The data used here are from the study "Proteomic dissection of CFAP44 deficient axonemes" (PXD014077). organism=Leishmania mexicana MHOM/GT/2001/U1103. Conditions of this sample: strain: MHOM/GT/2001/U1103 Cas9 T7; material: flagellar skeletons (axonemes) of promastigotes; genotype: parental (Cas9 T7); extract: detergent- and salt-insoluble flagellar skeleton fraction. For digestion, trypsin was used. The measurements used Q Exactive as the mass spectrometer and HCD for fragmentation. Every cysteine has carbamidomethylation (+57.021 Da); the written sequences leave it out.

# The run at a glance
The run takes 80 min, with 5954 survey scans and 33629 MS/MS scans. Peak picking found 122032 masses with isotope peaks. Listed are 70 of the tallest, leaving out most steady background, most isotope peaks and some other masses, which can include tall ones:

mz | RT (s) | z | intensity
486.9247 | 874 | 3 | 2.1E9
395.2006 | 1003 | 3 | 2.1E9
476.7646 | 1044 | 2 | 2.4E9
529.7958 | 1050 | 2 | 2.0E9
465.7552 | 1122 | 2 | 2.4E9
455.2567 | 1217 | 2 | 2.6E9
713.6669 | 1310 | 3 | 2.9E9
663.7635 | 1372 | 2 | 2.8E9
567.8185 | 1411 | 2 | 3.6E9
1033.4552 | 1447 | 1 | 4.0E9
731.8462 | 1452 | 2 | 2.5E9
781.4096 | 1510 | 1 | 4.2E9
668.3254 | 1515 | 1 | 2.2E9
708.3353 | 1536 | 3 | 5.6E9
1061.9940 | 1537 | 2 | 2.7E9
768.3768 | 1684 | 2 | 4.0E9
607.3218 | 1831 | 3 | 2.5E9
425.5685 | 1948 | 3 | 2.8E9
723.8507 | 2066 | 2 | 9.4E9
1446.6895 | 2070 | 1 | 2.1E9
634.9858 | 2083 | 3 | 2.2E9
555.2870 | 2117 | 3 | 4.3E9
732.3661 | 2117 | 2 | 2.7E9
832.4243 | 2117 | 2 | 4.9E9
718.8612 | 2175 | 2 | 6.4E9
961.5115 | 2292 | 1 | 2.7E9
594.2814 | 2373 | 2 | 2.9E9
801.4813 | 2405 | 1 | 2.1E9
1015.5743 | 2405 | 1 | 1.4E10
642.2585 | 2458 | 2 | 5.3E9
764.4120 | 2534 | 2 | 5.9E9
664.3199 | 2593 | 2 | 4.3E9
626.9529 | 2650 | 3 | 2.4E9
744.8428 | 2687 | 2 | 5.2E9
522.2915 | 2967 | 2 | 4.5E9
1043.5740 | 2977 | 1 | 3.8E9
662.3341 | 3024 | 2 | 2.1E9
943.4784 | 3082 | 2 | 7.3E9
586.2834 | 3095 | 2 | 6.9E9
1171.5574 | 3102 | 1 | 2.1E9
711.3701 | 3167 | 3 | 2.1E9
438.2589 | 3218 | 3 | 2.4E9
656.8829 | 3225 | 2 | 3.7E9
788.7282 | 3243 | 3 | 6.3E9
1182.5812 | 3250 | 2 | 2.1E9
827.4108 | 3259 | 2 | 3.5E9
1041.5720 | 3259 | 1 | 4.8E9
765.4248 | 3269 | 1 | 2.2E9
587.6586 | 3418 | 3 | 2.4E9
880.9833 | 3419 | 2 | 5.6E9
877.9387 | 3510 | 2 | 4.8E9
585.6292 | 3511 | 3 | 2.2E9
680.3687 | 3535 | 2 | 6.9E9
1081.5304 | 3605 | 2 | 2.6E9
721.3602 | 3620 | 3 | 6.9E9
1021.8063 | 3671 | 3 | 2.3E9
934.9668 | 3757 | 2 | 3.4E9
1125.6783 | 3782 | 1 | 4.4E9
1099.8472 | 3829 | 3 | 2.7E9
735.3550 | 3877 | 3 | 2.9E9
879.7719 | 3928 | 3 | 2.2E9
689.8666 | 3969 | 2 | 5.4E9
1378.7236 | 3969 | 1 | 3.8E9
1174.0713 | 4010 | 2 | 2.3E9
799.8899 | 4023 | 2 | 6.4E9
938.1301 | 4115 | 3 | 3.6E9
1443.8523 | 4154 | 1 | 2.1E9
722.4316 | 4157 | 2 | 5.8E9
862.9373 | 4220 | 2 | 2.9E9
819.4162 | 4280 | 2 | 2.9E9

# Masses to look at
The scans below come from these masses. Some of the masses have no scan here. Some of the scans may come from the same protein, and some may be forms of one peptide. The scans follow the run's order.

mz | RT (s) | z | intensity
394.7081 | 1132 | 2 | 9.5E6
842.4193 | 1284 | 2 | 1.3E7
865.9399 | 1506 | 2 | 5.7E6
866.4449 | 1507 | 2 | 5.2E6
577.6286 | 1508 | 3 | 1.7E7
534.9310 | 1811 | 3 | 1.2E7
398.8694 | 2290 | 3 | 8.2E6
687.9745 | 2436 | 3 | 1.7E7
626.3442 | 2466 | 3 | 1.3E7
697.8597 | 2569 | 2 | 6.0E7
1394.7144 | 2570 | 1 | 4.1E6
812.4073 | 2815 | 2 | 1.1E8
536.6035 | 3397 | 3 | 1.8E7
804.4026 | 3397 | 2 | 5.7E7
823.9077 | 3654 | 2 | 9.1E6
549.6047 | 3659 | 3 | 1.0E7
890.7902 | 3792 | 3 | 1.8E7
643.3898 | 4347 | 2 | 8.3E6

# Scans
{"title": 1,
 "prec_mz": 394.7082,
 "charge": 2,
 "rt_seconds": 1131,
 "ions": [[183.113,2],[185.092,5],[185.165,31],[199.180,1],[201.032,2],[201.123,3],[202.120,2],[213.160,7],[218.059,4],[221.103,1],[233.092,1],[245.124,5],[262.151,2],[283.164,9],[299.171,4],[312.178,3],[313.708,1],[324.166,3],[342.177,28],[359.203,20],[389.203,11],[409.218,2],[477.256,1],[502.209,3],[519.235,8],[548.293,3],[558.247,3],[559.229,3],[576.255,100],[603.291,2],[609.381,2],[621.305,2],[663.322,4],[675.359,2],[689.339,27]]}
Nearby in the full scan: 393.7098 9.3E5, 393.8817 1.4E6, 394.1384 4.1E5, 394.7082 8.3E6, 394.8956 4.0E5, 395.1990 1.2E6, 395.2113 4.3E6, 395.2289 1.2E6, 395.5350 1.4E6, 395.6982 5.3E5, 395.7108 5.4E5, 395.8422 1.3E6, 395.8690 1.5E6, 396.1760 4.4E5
Fragment matches:
* 576.255 = y5
* 185.165 = a2
* 342.177 = y3-NH3
* 689.339 = y6
* 359.203 = y3
* 519.235 = y4
* 213.160 = b2
* 185.092 = int. PS
* 245.124 = y2-NH3
* 218.059 = int. GC
* 559.229 = y5-NH3
* 502.209 = y4-NH3
* 558.247 = y5-H2O
* 262.151 = y2
Peptide candidates:
1. VLGCPSR (99%)
Protein: Protein kinase domain-containing protein (LMXM_18_0270, E9ARG4)

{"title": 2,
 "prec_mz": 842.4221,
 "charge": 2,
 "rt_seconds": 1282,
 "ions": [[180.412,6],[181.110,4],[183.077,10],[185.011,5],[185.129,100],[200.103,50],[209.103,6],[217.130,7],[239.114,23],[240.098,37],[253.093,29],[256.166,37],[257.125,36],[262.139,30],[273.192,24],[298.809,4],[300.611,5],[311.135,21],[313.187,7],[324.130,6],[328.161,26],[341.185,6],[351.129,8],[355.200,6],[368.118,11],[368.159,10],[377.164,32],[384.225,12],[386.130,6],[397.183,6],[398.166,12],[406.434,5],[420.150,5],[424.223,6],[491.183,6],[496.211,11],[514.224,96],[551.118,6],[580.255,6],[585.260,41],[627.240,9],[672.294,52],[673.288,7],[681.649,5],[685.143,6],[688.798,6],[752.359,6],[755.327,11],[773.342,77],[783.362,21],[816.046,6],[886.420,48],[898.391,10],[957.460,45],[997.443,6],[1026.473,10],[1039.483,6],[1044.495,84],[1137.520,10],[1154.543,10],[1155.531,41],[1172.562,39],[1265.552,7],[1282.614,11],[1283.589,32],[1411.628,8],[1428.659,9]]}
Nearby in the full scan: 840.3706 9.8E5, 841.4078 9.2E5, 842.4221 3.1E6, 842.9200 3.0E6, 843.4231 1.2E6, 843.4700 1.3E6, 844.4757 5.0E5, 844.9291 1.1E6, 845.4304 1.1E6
Fragment matches:
* 185.129 = b2
* 514.224 = y4
* 1044.495 = y10
* 773.342 = y7
* 672.294 = y6
* 200.103 = int. AQ
* 886.420 = y8
* 957.460 = y9
* 585.260 = y5
* 1155.531 = y11-NH3
* 1172.562 = y11
* 256.166 = b3
* 257.125 = int. QQ
* 1283.589 = y12-NH3
* 377.164 = y3
* 262.139 = y2
* 253.093 = int. HD
* 328.161 = int. AQQ
* 384.225 = b4
* 755.327 = y7-H2O
* 368.118 = int. HDD
* 496.211 = y4-H2O
* 1282.614 = y12-H2O
* 1154.543 = y11-H2O
* 1026.473 = y10-H2O
* 1428.659 = y13
* 1411.628 = y13-NH3
* 313.187 = int. LAQ
* 209.103 = int. AH
* 397.183 = int. TSAH
* 324.130 = int. AHD
* 181.110 = int. AH-CO
Peptide candidates:
1. ALAQQQSALTSAHDDK (99%)
Protein: ATP synthase, epsilon chain (LMXM_29_3600, E9B1D4)

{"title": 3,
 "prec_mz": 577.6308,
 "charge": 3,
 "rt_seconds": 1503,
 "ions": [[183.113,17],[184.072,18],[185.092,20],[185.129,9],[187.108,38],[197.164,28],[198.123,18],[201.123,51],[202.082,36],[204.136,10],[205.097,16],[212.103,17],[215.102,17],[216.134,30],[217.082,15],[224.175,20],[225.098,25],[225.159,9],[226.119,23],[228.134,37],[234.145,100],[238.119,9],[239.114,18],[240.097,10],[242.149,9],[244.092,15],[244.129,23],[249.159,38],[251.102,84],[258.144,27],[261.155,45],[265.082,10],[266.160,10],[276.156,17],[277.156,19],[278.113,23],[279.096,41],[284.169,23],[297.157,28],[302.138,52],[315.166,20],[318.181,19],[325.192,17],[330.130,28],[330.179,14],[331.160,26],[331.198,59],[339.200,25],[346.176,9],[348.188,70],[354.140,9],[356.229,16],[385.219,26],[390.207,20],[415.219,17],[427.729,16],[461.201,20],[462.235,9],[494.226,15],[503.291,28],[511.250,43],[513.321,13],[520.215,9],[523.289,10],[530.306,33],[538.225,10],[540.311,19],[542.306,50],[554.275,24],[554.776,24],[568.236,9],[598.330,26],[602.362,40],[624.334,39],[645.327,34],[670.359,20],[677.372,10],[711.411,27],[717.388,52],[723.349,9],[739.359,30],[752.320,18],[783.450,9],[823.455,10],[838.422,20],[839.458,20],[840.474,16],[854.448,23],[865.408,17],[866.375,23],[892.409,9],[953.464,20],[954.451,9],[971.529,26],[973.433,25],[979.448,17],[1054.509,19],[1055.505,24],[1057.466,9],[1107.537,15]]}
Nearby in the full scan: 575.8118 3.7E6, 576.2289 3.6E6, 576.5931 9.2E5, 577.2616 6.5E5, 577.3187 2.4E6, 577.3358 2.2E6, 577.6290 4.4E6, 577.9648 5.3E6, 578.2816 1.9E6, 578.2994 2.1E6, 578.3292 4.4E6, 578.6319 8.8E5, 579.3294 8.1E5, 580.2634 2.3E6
Fragment matches:
* 234.145 = y2
* 348.188 = y3
* 511.250 = y4
* 624.334 = y5
* 739.359 = y6
* 216.134 = y2-H2O
* 330.130 = int. DVD
* 331.160 = y3-NH3
* 339.200 = b3-NH3
* 1055.505 = y9 13C
* 554.776 = b10^2+ 13C
* 554.275 = b10^2+
* 224.175 = b2-H2O
* 953.464 = y8
* 838.422 = y7
* 540.311 = b5
* 1054.509 = y9
* 356.229 = b3
* 1107.537 = b10
* 494.226 = y4-NH3
* 330.179 = y3-H2O
* 523.289 = b5-NH3
* 538.225 = int. PSHTD
* 677.372 = b6
* 225.159 = b2-NH3
* 354.140 = int. HTD
Peptide candidates:
1. KLNPSHTDVDLYNSK (99%)
Protein: Protein kinase domain-containing protein (LMXM_18_0270, E9ARG4)

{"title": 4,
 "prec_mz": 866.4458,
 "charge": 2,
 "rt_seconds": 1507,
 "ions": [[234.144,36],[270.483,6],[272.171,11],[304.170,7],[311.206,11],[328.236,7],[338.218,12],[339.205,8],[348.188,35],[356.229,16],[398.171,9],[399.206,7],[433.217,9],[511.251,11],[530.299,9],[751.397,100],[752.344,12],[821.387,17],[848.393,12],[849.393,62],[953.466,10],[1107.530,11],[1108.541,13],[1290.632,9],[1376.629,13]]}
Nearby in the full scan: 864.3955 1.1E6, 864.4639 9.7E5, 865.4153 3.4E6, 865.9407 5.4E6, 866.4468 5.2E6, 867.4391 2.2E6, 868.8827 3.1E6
Fragment matches:
* 234.144 = y2
* 348.188 = y3
* 356.229 = b3
* 338.218 = b3-H2O
* 511.251 = y4
* 953.466 = y8
* 339.205 = b3-NH3
* 328.236 = a3
Peptide candidates:
1. KLNPSHTDVDLYNSK as its M+1 isotope (90%)
Protein: Protein kinase domain-containing protein (LMXM_18_0270, E9ARG4)

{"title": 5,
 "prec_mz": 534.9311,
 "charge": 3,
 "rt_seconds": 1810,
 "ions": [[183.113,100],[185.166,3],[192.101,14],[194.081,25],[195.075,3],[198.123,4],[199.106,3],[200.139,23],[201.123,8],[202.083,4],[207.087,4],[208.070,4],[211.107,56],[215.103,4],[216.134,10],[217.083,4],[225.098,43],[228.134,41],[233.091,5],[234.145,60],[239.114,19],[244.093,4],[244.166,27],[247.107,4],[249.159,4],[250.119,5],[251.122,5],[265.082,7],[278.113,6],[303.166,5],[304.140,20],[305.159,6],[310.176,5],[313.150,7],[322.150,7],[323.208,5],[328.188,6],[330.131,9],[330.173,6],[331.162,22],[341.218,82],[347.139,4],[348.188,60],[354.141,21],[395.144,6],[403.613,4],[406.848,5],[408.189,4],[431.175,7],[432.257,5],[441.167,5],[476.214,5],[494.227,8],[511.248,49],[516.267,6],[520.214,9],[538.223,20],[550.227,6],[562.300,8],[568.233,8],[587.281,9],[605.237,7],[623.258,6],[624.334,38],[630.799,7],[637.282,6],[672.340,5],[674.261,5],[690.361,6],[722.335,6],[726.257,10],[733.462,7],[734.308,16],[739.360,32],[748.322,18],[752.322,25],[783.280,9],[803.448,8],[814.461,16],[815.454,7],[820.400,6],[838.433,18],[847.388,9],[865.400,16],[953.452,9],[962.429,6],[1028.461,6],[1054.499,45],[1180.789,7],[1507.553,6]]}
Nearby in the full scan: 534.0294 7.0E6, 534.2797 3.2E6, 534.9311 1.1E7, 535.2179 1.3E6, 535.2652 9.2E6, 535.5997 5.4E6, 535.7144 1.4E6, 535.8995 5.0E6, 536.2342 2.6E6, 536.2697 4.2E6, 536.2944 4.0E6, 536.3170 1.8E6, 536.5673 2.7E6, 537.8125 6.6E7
Against scan 3, this peptide measures about 128.10 Da lighter. The peaks in common include that scan's y2, y3, y4, y5, y6, y7, y8 and y9. Moved by the same mass: scan 3's b3 to 228.134 (b2 here).
Fragment matches:
* 348.188 = y3
* 234.145 = y2
* 211.107 = b2-NH3
* 511.248 = y4
* 1054.499 = y9
* 225.098 = int. SH
* 228.134 = b2
* 624.334 = y5
* 739.360 = y6
* 200.139 = a2
* 331.162 = y3-NH3
* 354.141 = int. HTD
* 304.140 = int. PSH-H2O
* 538.223 = int. PSHTD
* 239.114 = int. HT
* 748.322 = b7-NH3
* 838.433 = y7
* 216.134 = y2-H2O
* 953.452 = y8
* 847.388 = b8-NH3
* 587.281 = y10-H2O^2+
* 330.131 = int. DVD
* 494.227 = y4-NH3
* 630.799 = y11-H2O^2+
* 322.150 = int. PSH
* 431.175 = int. TDVD
* 328.188 = int. VDL
* 962.429 = b9-NH3
* 722.335 = y6-NH3
* 278.113 = int. YN
* 330.173 = y3-H2O
* 250.119 = int. YN-CO
* 202.083 = int. NS
* 207.087 = int. SH-H2O
* 217.083 = int. TD
* 215.103 = int. DV
Peptide candidates:
1. LNPSHTDVDLYNSK (99%)
Protein: Protein kinase domain-containing protein (LMXM_18_0270, E9ARG4)

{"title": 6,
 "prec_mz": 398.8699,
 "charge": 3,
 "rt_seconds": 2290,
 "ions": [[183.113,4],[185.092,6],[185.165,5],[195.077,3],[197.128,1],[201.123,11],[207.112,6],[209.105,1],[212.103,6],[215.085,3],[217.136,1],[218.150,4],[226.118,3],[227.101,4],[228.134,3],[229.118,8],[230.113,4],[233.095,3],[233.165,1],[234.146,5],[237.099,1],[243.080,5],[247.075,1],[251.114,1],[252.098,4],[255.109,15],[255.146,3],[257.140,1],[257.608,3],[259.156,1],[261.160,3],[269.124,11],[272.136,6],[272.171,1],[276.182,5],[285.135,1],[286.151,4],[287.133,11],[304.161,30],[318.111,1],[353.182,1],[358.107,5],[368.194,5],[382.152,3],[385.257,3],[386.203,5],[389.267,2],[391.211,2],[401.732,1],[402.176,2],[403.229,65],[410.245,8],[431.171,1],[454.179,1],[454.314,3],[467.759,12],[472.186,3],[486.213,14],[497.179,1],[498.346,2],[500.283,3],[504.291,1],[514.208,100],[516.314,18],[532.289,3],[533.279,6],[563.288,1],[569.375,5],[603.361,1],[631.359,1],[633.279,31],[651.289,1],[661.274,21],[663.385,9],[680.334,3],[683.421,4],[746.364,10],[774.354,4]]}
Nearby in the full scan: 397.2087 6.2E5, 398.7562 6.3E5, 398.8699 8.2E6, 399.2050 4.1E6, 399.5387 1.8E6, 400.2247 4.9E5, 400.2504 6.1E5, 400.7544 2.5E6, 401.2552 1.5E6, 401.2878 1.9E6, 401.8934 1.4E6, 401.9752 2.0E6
Fragment matches:
* 514.208 = b4-H2O
* 403.229 = y3
* 304.161 = y2
* 661.274 = b5-H2O
* 516.314 = y4
* 467.759 = y7^2+
* 201.123 = int. VE-CO
* 287.133 = y2-NH3
* 663.385 = y5
* 410.245 = y6^2+
* 229.118 = int. VE
* 533.279 = y8^2+
* 272.136 = int. DR
* 386.203 = y3-NH3
* 243.080 = b2-H2O
* 358.107 = b3-H2O
* 774.354 = b6-H2O
* 286.151 = y2-H2O
* 257.608 = b4-H2O^2+
* 532.289 = int. DRFL
* 261.160 = int. FL
* 233.095 = a2
* 247.075 = int. MD
* 233.165 = int. FL-CO
* 401.732 = y6-NH3^2+
Peptide candidates:
1. EMDRFLVER (99%)
Protein: Protein kinase domain-containing protein (LMXM_18_0270, E9ARG4)

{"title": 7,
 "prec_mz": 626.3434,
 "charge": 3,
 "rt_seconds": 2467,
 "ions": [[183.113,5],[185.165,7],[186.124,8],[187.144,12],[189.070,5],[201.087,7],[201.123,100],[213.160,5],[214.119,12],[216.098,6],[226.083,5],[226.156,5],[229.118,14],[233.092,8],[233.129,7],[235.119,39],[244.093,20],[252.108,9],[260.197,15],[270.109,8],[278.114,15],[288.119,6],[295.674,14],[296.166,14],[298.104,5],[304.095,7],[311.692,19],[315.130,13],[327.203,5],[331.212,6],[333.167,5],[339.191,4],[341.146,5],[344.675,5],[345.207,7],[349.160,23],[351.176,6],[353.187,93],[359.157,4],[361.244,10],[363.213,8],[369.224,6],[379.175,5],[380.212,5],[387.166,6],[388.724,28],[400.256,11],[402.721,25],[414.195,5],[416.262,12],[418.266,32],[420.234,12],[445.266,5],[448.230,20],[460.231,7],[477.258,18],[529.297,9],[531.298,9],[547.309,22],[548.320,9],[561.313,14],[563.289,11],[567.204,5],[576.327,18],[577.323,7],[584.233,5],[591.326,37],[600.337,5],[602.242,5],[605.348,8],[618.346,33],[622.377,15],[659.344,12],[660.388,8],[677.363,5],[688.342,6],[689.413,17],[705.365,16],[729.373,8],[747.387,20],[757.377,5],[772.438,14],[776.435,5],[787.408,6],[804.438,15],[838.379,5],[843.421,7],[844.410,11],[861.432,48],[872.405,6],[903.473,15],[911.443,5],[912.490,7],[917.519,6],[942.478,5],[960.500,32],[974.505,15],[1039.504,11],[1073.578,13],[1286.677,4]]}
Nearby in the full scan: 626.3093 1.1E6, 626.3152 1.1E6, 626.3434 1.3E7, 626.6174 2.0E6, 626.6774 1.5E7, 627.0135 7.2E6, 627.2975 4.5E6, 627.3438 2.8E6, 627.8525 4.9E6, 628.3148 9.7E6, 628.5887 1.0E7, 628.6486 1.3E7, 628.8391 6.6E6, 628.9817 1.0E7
Fragment matches:
* 201.123 = a2
* 353.187 = b6^2+
* 861.432 = y8
* 235.119 = int. PH
* 591.326 = b5
* 618.346 = y6
* 960.500 = y9
* 418.266 = y4
* 402.721 = b7^2+
* 349.160 = int. PHN
* 547.309 = y5
* 244.093 = int. NE
* 747.387 = y7
* 448.230 = int. PHNV
* 477.258 = int. KPHN
* 705.365 = b6
* 804.438 = b7
* 260.197 = y2
* 229.118 = b2
* 296.166 = b5^2+
* 561.313 = int. PHNVL
* 1073.578 = y10
* 315.130 = int. NEA
* 214.119 = int. NV
* 844.410 = y8-NH3
* 400.256 = y4-H2O
* 361.244 = y3
* 529.297 = y5-H2O
* 252.108 = int. HN
* 729.373 = y7-H2O
* 186.124 = int. NV-CO
* 363.213 = int. KPH
* 270.109 = int. EGT-H2O
* 843.421 = y8-H2O
* 201.087 = int. EA
* 185.165 = int. VL-CO
* 917.519 = b8
* 688.342 = b6-NH3
* 351.176 = int. HNV
* 216.098 = int. NE-CO
* 787.408 = b7-NH3
* 288.119 = int. EGT
* 327.203 = int. NVL
* 600.337 = y6-H2O
* 226.083 = int. NE-H2O
* 226.156 = int. KP
* 213.160 = int. VL
* 414.195 = int. VNEA
* 344.675 = b6-NH3^2+
* 359.157 = int. AEGT
Peptide candidates:
1. DIKPHNVLVNEAEGTLK (99%)
Protein: Protein kinase domain-containing protein (LMXM_18_0270, E9ARG4)

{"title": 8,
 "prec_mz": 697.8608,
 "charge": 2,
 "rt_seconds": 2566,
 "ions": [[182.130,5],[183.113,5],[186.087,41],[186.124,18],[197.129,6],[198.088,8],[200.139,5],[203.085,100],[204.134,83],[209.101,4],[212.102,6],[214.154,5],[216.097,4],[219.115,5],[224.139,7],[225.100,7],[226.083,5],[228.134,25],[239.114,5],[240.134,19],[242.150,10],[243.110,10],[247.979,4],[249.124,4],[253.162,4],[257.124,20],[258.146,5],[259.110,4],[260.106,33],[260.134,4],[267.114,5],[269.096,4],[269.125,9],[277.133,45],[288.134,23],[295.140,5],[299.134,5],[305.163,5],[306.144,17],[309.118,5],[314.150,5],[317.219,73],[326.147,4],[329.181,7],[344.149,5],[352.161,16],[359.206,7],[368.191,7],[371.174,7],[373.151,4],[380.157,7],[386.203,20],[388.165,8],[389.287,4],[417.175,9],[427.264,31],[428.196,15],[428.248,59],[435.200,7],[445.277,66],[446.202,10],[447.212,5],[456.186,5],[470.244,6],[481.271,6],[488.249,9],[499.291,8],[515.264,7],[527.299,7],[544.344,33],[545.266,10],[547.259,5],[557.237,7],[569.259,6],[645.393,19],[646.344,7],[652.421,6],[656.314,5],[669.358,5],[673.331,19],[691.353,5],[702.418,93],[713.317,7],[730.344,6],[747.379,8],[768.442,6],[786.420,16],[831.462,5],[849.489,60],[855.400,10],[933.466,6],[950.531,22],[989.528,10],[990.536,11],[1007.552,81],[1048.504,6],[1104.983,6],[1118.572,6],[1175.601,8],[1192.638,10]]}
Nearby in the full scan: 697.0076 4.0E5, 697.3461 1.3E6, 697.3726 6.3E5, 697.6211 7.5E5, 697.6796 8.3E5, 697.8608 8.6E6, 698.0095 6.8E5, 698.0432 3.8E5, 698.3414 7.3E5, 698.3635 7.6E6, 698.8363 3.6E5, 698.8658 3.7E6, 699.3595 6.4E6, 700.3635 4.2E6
Fragment matches:
* 203.085 = b2
* 702.418 = y7
* 204.134 = y2
* 1007.552 = y10
* 317.219 = y3
* 445.277 = y4
* 849.489 = y8
* 428.248 = y4-NH3
* 186.087 = int. GQ
* 260.106 = b3
* 544.344 = y5
* 427.264 = y4-H2O
* 228.134 = int. VQ
* 288.134 = int. GTF-H2O
* 950.531 = y9
* 257.124 = int. AGQ
* 386.203 = int. GTVQ
* 645.393 = y6
* 240.134 = int. GTV-H2O
* 186.124 = y2-H2O
* 306.144 = int. GTF
* 1192.638 = y12
* 243.110 = int. GQG
* 242.150 = int. QL
* 388.165 = b4
* 1175.601 = y12-NH3
* 329.181 = int. TVQ
* 200.139 = int. VQ-CO
* 258.146 = int. GTV
* 214.154 = int. QL-CO
* 249.124 = int. TF
Peptide candidates:
1. MAGQGTFGTVQLGK (99%)
Protein: Protein kinase domain-containing protein (LMXM_18_0270, E9ARG4)

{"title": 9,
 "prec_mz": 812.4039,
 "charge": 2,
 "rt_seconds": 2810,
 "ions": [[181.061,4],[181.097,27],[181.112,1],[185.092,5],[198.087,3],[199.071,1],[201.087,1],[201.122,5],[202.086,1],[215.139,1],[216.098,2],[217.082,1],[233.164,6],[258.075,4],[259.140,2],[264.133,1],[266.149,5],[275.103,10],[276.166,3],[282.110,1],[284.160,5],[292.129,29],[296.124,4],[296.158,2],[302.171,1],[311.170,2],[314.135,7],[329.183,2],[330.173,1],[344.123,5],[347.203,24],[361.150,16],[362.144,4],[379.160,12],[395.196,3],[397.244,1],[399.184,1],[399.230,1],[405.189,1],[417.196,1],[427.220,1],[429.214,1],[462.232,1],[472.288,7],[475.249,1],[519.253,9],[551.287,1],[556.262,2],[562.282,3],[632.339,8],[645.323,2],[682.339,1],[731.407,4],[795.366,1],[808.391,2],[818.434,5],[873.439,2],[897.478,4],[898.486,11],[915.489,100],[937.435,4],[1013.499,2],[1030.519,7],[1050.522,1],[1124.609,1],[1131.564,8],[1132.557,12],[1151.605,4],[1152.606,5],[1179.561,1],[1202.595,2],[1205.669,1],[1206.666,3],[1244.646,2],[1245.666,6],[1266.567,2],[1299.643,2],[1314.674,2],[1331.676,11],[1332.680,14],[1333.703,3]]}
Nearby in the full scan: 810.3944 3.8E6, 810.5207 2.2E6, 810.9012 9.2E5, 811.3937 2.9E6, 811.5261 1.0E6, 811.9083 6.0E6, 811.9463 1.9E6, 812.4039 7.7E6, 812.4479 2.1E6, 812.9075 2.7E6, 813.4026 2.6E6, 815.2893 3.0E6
Fragment matches:
* 915.489 = y9
* 292.129 = b2
* 347.203 = y3
* 361.150 = b3-H2O
* 1332.680 = y13 13C
* 1132.557 = y11 13C
* 379.160 = b3
* 1331.676 = y13
* 898.486 = y9-H2O 13C
* 275.103 = b2-NH3
* 519.253 = y5
* 1131.564 = y11
* 632.339 = y6
* 314.135 = int. TDP
* 1030.519 = y10
* 201.122 = int. SL
* 284.160 = int. PSV
* 185.092 = int. PS
* 266.149 = int. PSV-H2O
* 818.434 = y8
* 296.124 = int. TDP-H2O
* 897.478 = y9-H2O
* 731.407 = y7
* 276.166 = y2
* 198.087 = int. QS-H2O
* 329.183 = int. QSL
* 259.140 = y2-NH3
* 311.170 = int. QSL-H2O
* 216.098 = int. QS
* 1244.646 = y12
* 217.082 = int. TD
* 399.184 = int. DPSV
* 199.071 = int. TD-H2O
* 462.232 = y4
* 397.244 = int. PSVL
* 427.220 = int. LTDP
* 417.196 = int. SLTD
* 215.139 = int. LT
* 302.171 = int. SLT
* 264.133 = a2
Peptide candidates:
1. YQSLTDPSVLGDATR as its M+1 isotope (90%)
Probably co-isolated: FLPSEIEVM[Oxidation]SEAQK, charge 2, m/z 812.40; its peaks: y4 475.249, y5 562.282, y7 808.391, y8 937.435, y10 1179.561

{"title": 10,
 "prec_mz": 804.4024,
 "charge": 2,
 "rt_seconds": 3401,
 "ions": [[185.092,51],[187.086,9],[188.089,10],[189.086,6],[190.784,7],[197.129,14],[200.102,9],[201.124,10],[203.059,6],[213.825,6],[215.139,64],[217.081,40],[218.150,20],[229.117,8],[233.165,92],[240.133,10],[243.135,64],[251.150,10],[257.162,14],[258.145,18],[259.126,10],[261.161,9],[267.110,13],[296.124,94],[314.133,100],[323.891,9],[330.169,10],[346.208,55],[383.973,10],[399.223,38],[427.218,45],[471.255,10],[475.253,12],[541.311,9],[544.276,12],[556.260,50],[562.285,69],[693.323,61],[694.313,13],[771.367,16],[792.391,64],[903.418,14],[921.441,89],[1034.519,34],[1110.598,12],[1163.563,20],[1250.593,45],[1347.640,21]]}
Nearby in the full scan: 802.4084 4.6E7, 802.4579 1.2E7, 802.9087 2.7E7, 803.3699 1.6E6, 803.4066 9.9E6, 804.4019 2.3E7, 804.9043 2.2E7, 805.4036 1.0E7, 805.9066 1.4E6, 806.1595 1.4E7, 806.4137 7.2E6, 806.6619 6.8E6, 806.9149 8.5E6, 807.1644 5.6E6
Fragment matches:
* 314.133 = int. PSE
* 296.124 = int. PSE-H2O
* 233.165 = a2
* 921.441 = y8
* 562.285 = y5
* 792.391 = y7
* 215.139 = int. EI-CO
* 243.135 = int. EI
* 693.323 = y6
* 346.208 = y3
* 185.092 = int. PS
* 556.260 = int. PSEIE
* 427.218 = int. LPSE
* 1250.593 = y11
* 217.081 = int. SE
* 1034.519 = y9
* 1347.640 = y12
* 1163.563 = y10
* 258.145 = y2-NH3
* 903.418 = y8-H2O
* 257.162 = y2-H2O
* 544.276 = y5-H2O
* 475.253 = y4
* 330.169 = int. SEI
* 201.124 = int. EV-CO
* 200.102 = int. AQ
* 261.161 = b2
* 229.117 = int. EV
* 189.086 = int. SE-CO
Peptide candidates:
1. FLPSEIEVMSEAQK (99%)
Protein: Protein kinase domain-containing protein (LMXM_18_0270, E9ARG4)

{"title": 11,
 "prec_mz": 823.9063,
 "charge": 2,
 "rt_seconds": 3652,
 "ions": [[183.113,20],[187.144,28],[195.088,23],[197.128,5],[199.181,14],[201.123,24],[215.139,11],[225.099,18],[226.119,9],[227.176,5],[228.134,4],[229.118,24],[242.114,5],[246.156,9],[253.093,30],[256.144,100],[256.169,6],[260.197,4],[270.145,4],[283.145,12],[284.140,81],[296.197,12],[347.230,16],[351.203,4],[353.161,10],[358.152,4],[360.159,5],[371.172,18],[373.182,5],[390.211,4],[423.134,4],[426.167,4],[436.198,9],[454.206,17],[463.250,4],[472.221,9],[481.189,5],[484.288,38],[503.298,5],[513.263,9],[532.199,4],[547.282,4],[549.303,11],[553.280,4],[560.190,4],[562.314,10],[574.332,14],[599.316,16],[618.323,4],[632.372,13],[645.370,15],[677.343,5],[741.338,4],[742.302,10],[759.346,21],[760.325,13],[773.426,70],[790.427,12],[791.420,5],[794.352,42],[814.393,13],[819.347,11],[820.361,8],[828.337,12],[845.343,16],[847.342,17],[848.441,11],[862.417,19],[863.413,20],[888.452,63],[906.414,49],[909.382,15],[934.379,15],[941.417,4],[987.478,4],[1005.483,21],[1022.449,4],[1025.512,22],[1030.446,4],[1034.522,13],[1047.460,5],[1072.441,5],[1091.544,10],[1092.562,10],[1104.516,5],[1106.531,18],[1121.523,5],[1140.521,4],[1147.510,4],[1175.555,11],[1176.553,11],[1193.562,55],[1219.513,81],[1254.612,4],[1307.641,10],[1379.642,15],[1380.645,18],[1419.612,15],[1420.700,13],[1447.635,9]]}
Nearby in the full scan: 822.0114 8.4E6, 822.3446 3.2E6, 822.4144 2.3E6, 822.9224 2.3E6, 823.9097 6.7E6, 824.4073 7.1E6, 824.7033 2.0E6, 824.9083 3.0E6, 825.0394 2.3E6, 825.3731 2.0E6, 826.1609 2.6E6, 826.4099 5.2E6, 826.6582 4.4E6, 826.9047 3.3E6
Fragment matches:
* 1193.562 = y10
* 906.414 = y7
* 484.288 = y4
* 759.346 = y6
* 1005.483 = y8
* 371.172 = int. PWS
* 1106.531 = y9
* 1380.645 = y11 13C
* 599.316 = y5
* 347.230 = y3
* 1379.642 = y11
* 1175.555 = y10-H2O
* 1176.553 = y10-H2O 13C
* 353.161 = int. PWS-H2O
* 472.221 = int. PWST
* 560.190 = int. FCDH
* 987.478 = y8-H2O
* 260.197 = y2
* 741.338 = y6-H2O
* 423.134 = int. FCD
Peptide candidates:
1. GIPWSTVFCDHSLK (99%)
Protein: Protein kinase domain-containing protein (LMXM_18_0270, E9ARG4)
Probably co-isolated: FYDMRDLYDPMHDGAAALAGSR, charge 3, m/z 824.70; its peaks: y4 390.211, b3 426.167, y5 503.298, y6 574.332, y7 645.370, y9 773.426, b6 828.337, y10 888.452, b7 941.417, y11 1025.512, b9 1219.513

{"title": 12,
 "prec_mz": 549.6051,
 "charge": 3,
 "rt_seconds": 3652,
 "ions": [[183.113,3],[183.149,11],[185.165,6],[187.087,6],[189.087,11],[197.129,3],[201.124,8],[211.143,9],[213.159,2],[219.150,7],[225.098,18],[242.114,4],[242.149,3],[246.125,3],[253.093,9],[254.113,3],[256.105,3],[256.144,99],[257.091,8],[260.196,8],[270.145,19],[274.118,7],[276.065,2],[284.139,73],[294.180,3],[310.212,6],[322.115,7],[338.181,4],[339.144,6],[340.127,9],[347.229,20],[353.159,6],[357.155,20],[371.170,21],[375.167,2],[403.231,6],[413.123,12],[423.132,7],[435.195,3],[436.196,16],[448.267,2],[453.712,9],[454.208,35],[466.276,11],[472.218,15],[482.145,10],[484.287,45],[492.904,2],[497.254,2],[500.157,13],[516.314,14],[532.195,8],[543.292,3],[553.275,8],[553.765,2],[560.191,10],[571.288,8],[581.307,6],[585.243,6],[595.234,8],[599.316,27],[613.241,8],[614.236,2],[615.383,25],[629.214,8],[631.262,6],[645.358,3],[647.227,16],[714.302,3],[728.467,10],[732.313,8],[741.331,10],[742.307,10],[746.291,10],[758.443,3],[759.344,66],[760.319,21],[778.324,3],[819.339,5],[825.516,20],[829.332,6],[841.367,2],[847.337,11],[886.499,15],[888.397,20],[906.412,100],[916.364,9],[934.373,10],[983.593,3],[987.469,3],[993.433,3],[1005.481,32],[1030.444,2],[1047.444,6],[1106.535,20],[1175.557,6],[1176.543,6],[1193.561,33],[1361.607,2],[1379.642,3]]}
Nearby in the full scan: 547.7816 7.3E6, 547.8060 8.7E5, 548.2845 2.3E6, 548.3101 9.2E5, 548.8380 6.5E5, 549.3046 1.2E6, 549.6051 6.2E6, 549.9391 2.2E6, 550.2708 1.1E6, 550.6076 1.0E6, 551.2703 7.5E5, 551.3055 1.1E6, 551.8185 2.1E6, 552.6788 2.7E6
Same neutral mass as scan 11, in a different charge state and at about the same time. The peaks in common include scan 11's y4, y5, y6, y7, y8, y9, y10 and y11.
Fragment matches:
* 906.412 = y7
* 759.344 = y6
* 484.287 = y4
* 1193.561 = y10
* 1005.481 = y8
* 599.316 = y5
* 371.170 = y6-H2O^2+
* 347.229 = y3
* 357.155 = int. WST-H2O
* 1106.535 = y9
* 888.397 = y7-H2O
* 472.218 = int. PWST
* 500.157 = int. CDHS
* 413.123 = int. CDH
* 466.276 = y4-H2O
* 560.191 = int. FCDH
* 741.331 = y6-H2O
* 453.712 = y7^2+
* 340.127 = int. DHS
* 260.196 = y2
* 571.288 = int. PWSTV
* 322.115 = int. DHS-H2O
* 423.132 = int. FCD
* 1175.557 = y10-H2O
* 581.307 = y5-H2O
* 1176.543 = y10-NH3
* 338.181 = int. HSL
* 987.469 = y8-H2O
* 1379.642 = y11
* 375.167 = int. WST
* 492.904 = y12^3+
* 553.765 = y9^2+
Peptide candidates:
1. GIPWSTVFCDHSLK (99%)
Protein: Protein kinase domain-containing protein (LMXM_18_0270, E9ARG4)

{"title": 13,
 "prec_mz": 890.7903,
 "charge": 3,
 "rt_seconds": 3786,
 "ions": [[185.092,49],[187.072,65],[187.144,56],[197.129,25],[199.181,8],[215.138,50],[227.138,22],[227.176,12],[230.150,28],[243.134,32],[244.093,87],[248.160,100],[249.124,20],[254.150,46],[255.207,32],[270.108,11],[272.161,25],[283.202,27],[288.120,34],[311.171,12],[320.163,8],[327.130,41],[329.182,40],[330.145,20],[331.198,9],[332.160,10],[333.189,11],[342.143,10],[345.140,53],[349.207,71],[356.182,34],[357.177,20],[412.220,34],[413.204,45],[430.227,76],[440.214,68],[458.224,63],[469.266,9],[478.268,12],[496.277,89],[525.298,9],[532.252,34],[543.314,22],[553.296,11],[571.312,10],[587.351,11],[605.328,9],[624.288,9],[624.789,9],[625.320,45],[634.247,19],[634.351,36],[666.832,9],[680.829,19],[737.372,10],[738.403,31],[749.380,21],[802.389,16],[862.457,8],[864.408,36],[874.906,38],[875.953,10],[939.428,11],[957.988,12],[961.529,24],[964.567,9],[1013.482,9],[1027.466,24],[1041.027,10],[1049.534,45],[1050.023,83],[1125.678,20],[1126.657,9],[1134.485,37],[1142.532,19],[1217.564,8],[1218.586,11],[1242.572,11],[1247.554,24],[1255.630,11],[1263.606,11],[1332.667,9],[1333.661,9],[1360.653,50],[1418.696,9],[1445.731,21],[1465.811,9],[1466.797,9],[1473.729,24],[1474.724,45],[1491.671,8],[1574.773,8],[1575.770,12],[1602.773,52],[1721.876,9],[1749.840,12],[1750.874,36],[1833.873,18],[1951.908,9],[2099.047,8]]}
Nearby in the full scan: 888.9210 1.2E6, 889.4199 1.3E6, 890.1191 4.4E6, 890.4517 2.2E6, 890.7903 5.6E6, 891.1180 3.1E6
Fragment matches: none
Peptide candidates: unassigned

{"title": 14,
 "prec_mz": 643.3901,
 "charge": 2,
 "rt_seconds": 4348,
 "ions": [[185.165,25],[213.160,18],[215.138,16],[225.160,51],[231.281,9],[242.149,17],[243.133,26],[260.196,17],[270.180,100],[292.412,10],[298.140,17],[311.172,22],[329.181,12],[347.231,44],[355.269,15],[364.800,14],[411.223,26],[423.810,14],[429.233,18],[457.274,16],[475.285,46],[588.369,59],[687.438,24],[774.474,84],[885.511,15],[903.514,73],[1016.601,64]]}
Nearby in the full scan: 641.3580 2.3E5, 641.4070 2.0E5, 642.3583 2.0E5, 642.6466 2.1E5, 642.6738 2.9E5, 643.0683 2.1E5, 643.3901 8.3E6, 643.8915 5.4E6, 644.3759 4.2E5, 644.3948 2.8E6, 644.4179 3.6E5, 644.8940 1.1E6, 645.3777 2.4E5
Fragment matches:
* 270.180 = b3
* 774.474 = y7
* 903.514 = y8
* 1016.601 = y9
* 588.369 = y5
* 475.285 = y4
* 347.231 = y3
* 243.133 = int. LE
* 185.165 = int. VL-CO
* 687.438 = y6
* 311.172 = int. IQS-H2O
* 429.233 = int. VLES
* 213.160 = int. VL
* 242.149 = int. IQ
* 260.196 = y2
* 215.138 = int. LE-CO
* 457.274 = y4-H2O
* 885.511 = y8-H2O
* 329.181 = int. IQS
Peptide candidates:
1. IGVLESVIQSLK (99%)
Protein: ATP synthase, epsilon chain (LMXM_29_3600, E9B1D4)

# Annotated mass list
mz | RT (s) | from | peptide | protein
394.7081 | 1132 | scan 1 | VLGCPSR | Protein kinase domain-containing protein (E9ARG4)
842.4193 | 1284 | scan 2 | ALAQQQSALTSAHDDK | ATP synthase, epsilon chain (E9B1D4)
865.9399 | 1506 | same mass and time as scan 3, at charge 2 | KLNPSHTDVDLYNSK | Protein kinase domain-containing protein (E9ARG4)
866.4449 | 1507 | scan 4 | KLNPSHTDVDLYNSK as its M+1 isotope | Protein kinase domain-containing protein (E9ARG4)
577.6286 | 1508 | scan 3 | KLNPSHTDVDLYNSK | Protein kinase domain-containing protein (E9ARG4)
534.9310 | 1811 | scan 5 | LNPSHTDVDLYNSK | Protein kinase domain-containing protein (E9ARG4)
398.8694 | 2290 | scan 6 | EMDRFLVER | Protein kinase domain-containing protein (E9ARG4)
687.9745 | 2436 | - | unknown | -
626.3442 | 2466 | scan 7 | DIKPHNVLVNEAEGTLK | Protein kinase domain-containing protein (E9ARG4)
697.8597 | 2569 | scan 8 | MAGQGTFGTVQLGK | Protein kinase domain-containing protein (E9ARG4)
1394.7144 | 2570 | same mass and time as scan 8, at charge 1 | MAGQGTFGTVQLGK | Protein kinase domain-containing protein (E9ARG4)
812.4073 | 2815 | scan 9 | YQSLTDPSVLGDATR as its M+1 isotope | -
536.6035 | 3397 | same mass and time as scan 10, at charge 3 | FLPSEIEVMSEAQK | Protein kinase domain-containing protein (E9ARG4)
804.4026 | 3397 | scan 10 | FLPSEIEVMSEAQK | Protein kinase domain-containing protein (E9ARG4)
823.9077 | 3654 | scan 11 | GIPWSTVFCDHSLK | Protein kinase domain-containing protein (E9ARG4)
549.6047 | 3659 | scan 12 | GIPWSTVFCDHSLK | Protein kinase domain-containing protein (E9ARG4)
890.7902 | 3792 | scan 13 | unknown | -
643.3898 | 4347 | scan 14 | IGVLESVIQSLK | ATP synthase, epsilon chain (E9B1D4)

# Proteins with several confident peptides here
- Scans 1, 3, 4, 5, 6, 7, 8, 10, 11 and 12: 8 peptides of Protein kinase domain-containing protein (LMXM_18_0270, E9ARG4). These scans cover residues 16-38, 151-167, 242-248, 253-281 and 336-349 of its 355 residues.
- Scans 2 and 14: 2 peptides of ATP synthase, epsilon chain (LMXM_29_3600, E9B1D4). These scans cover residues 144-159 and 168-179 of its 181 residues.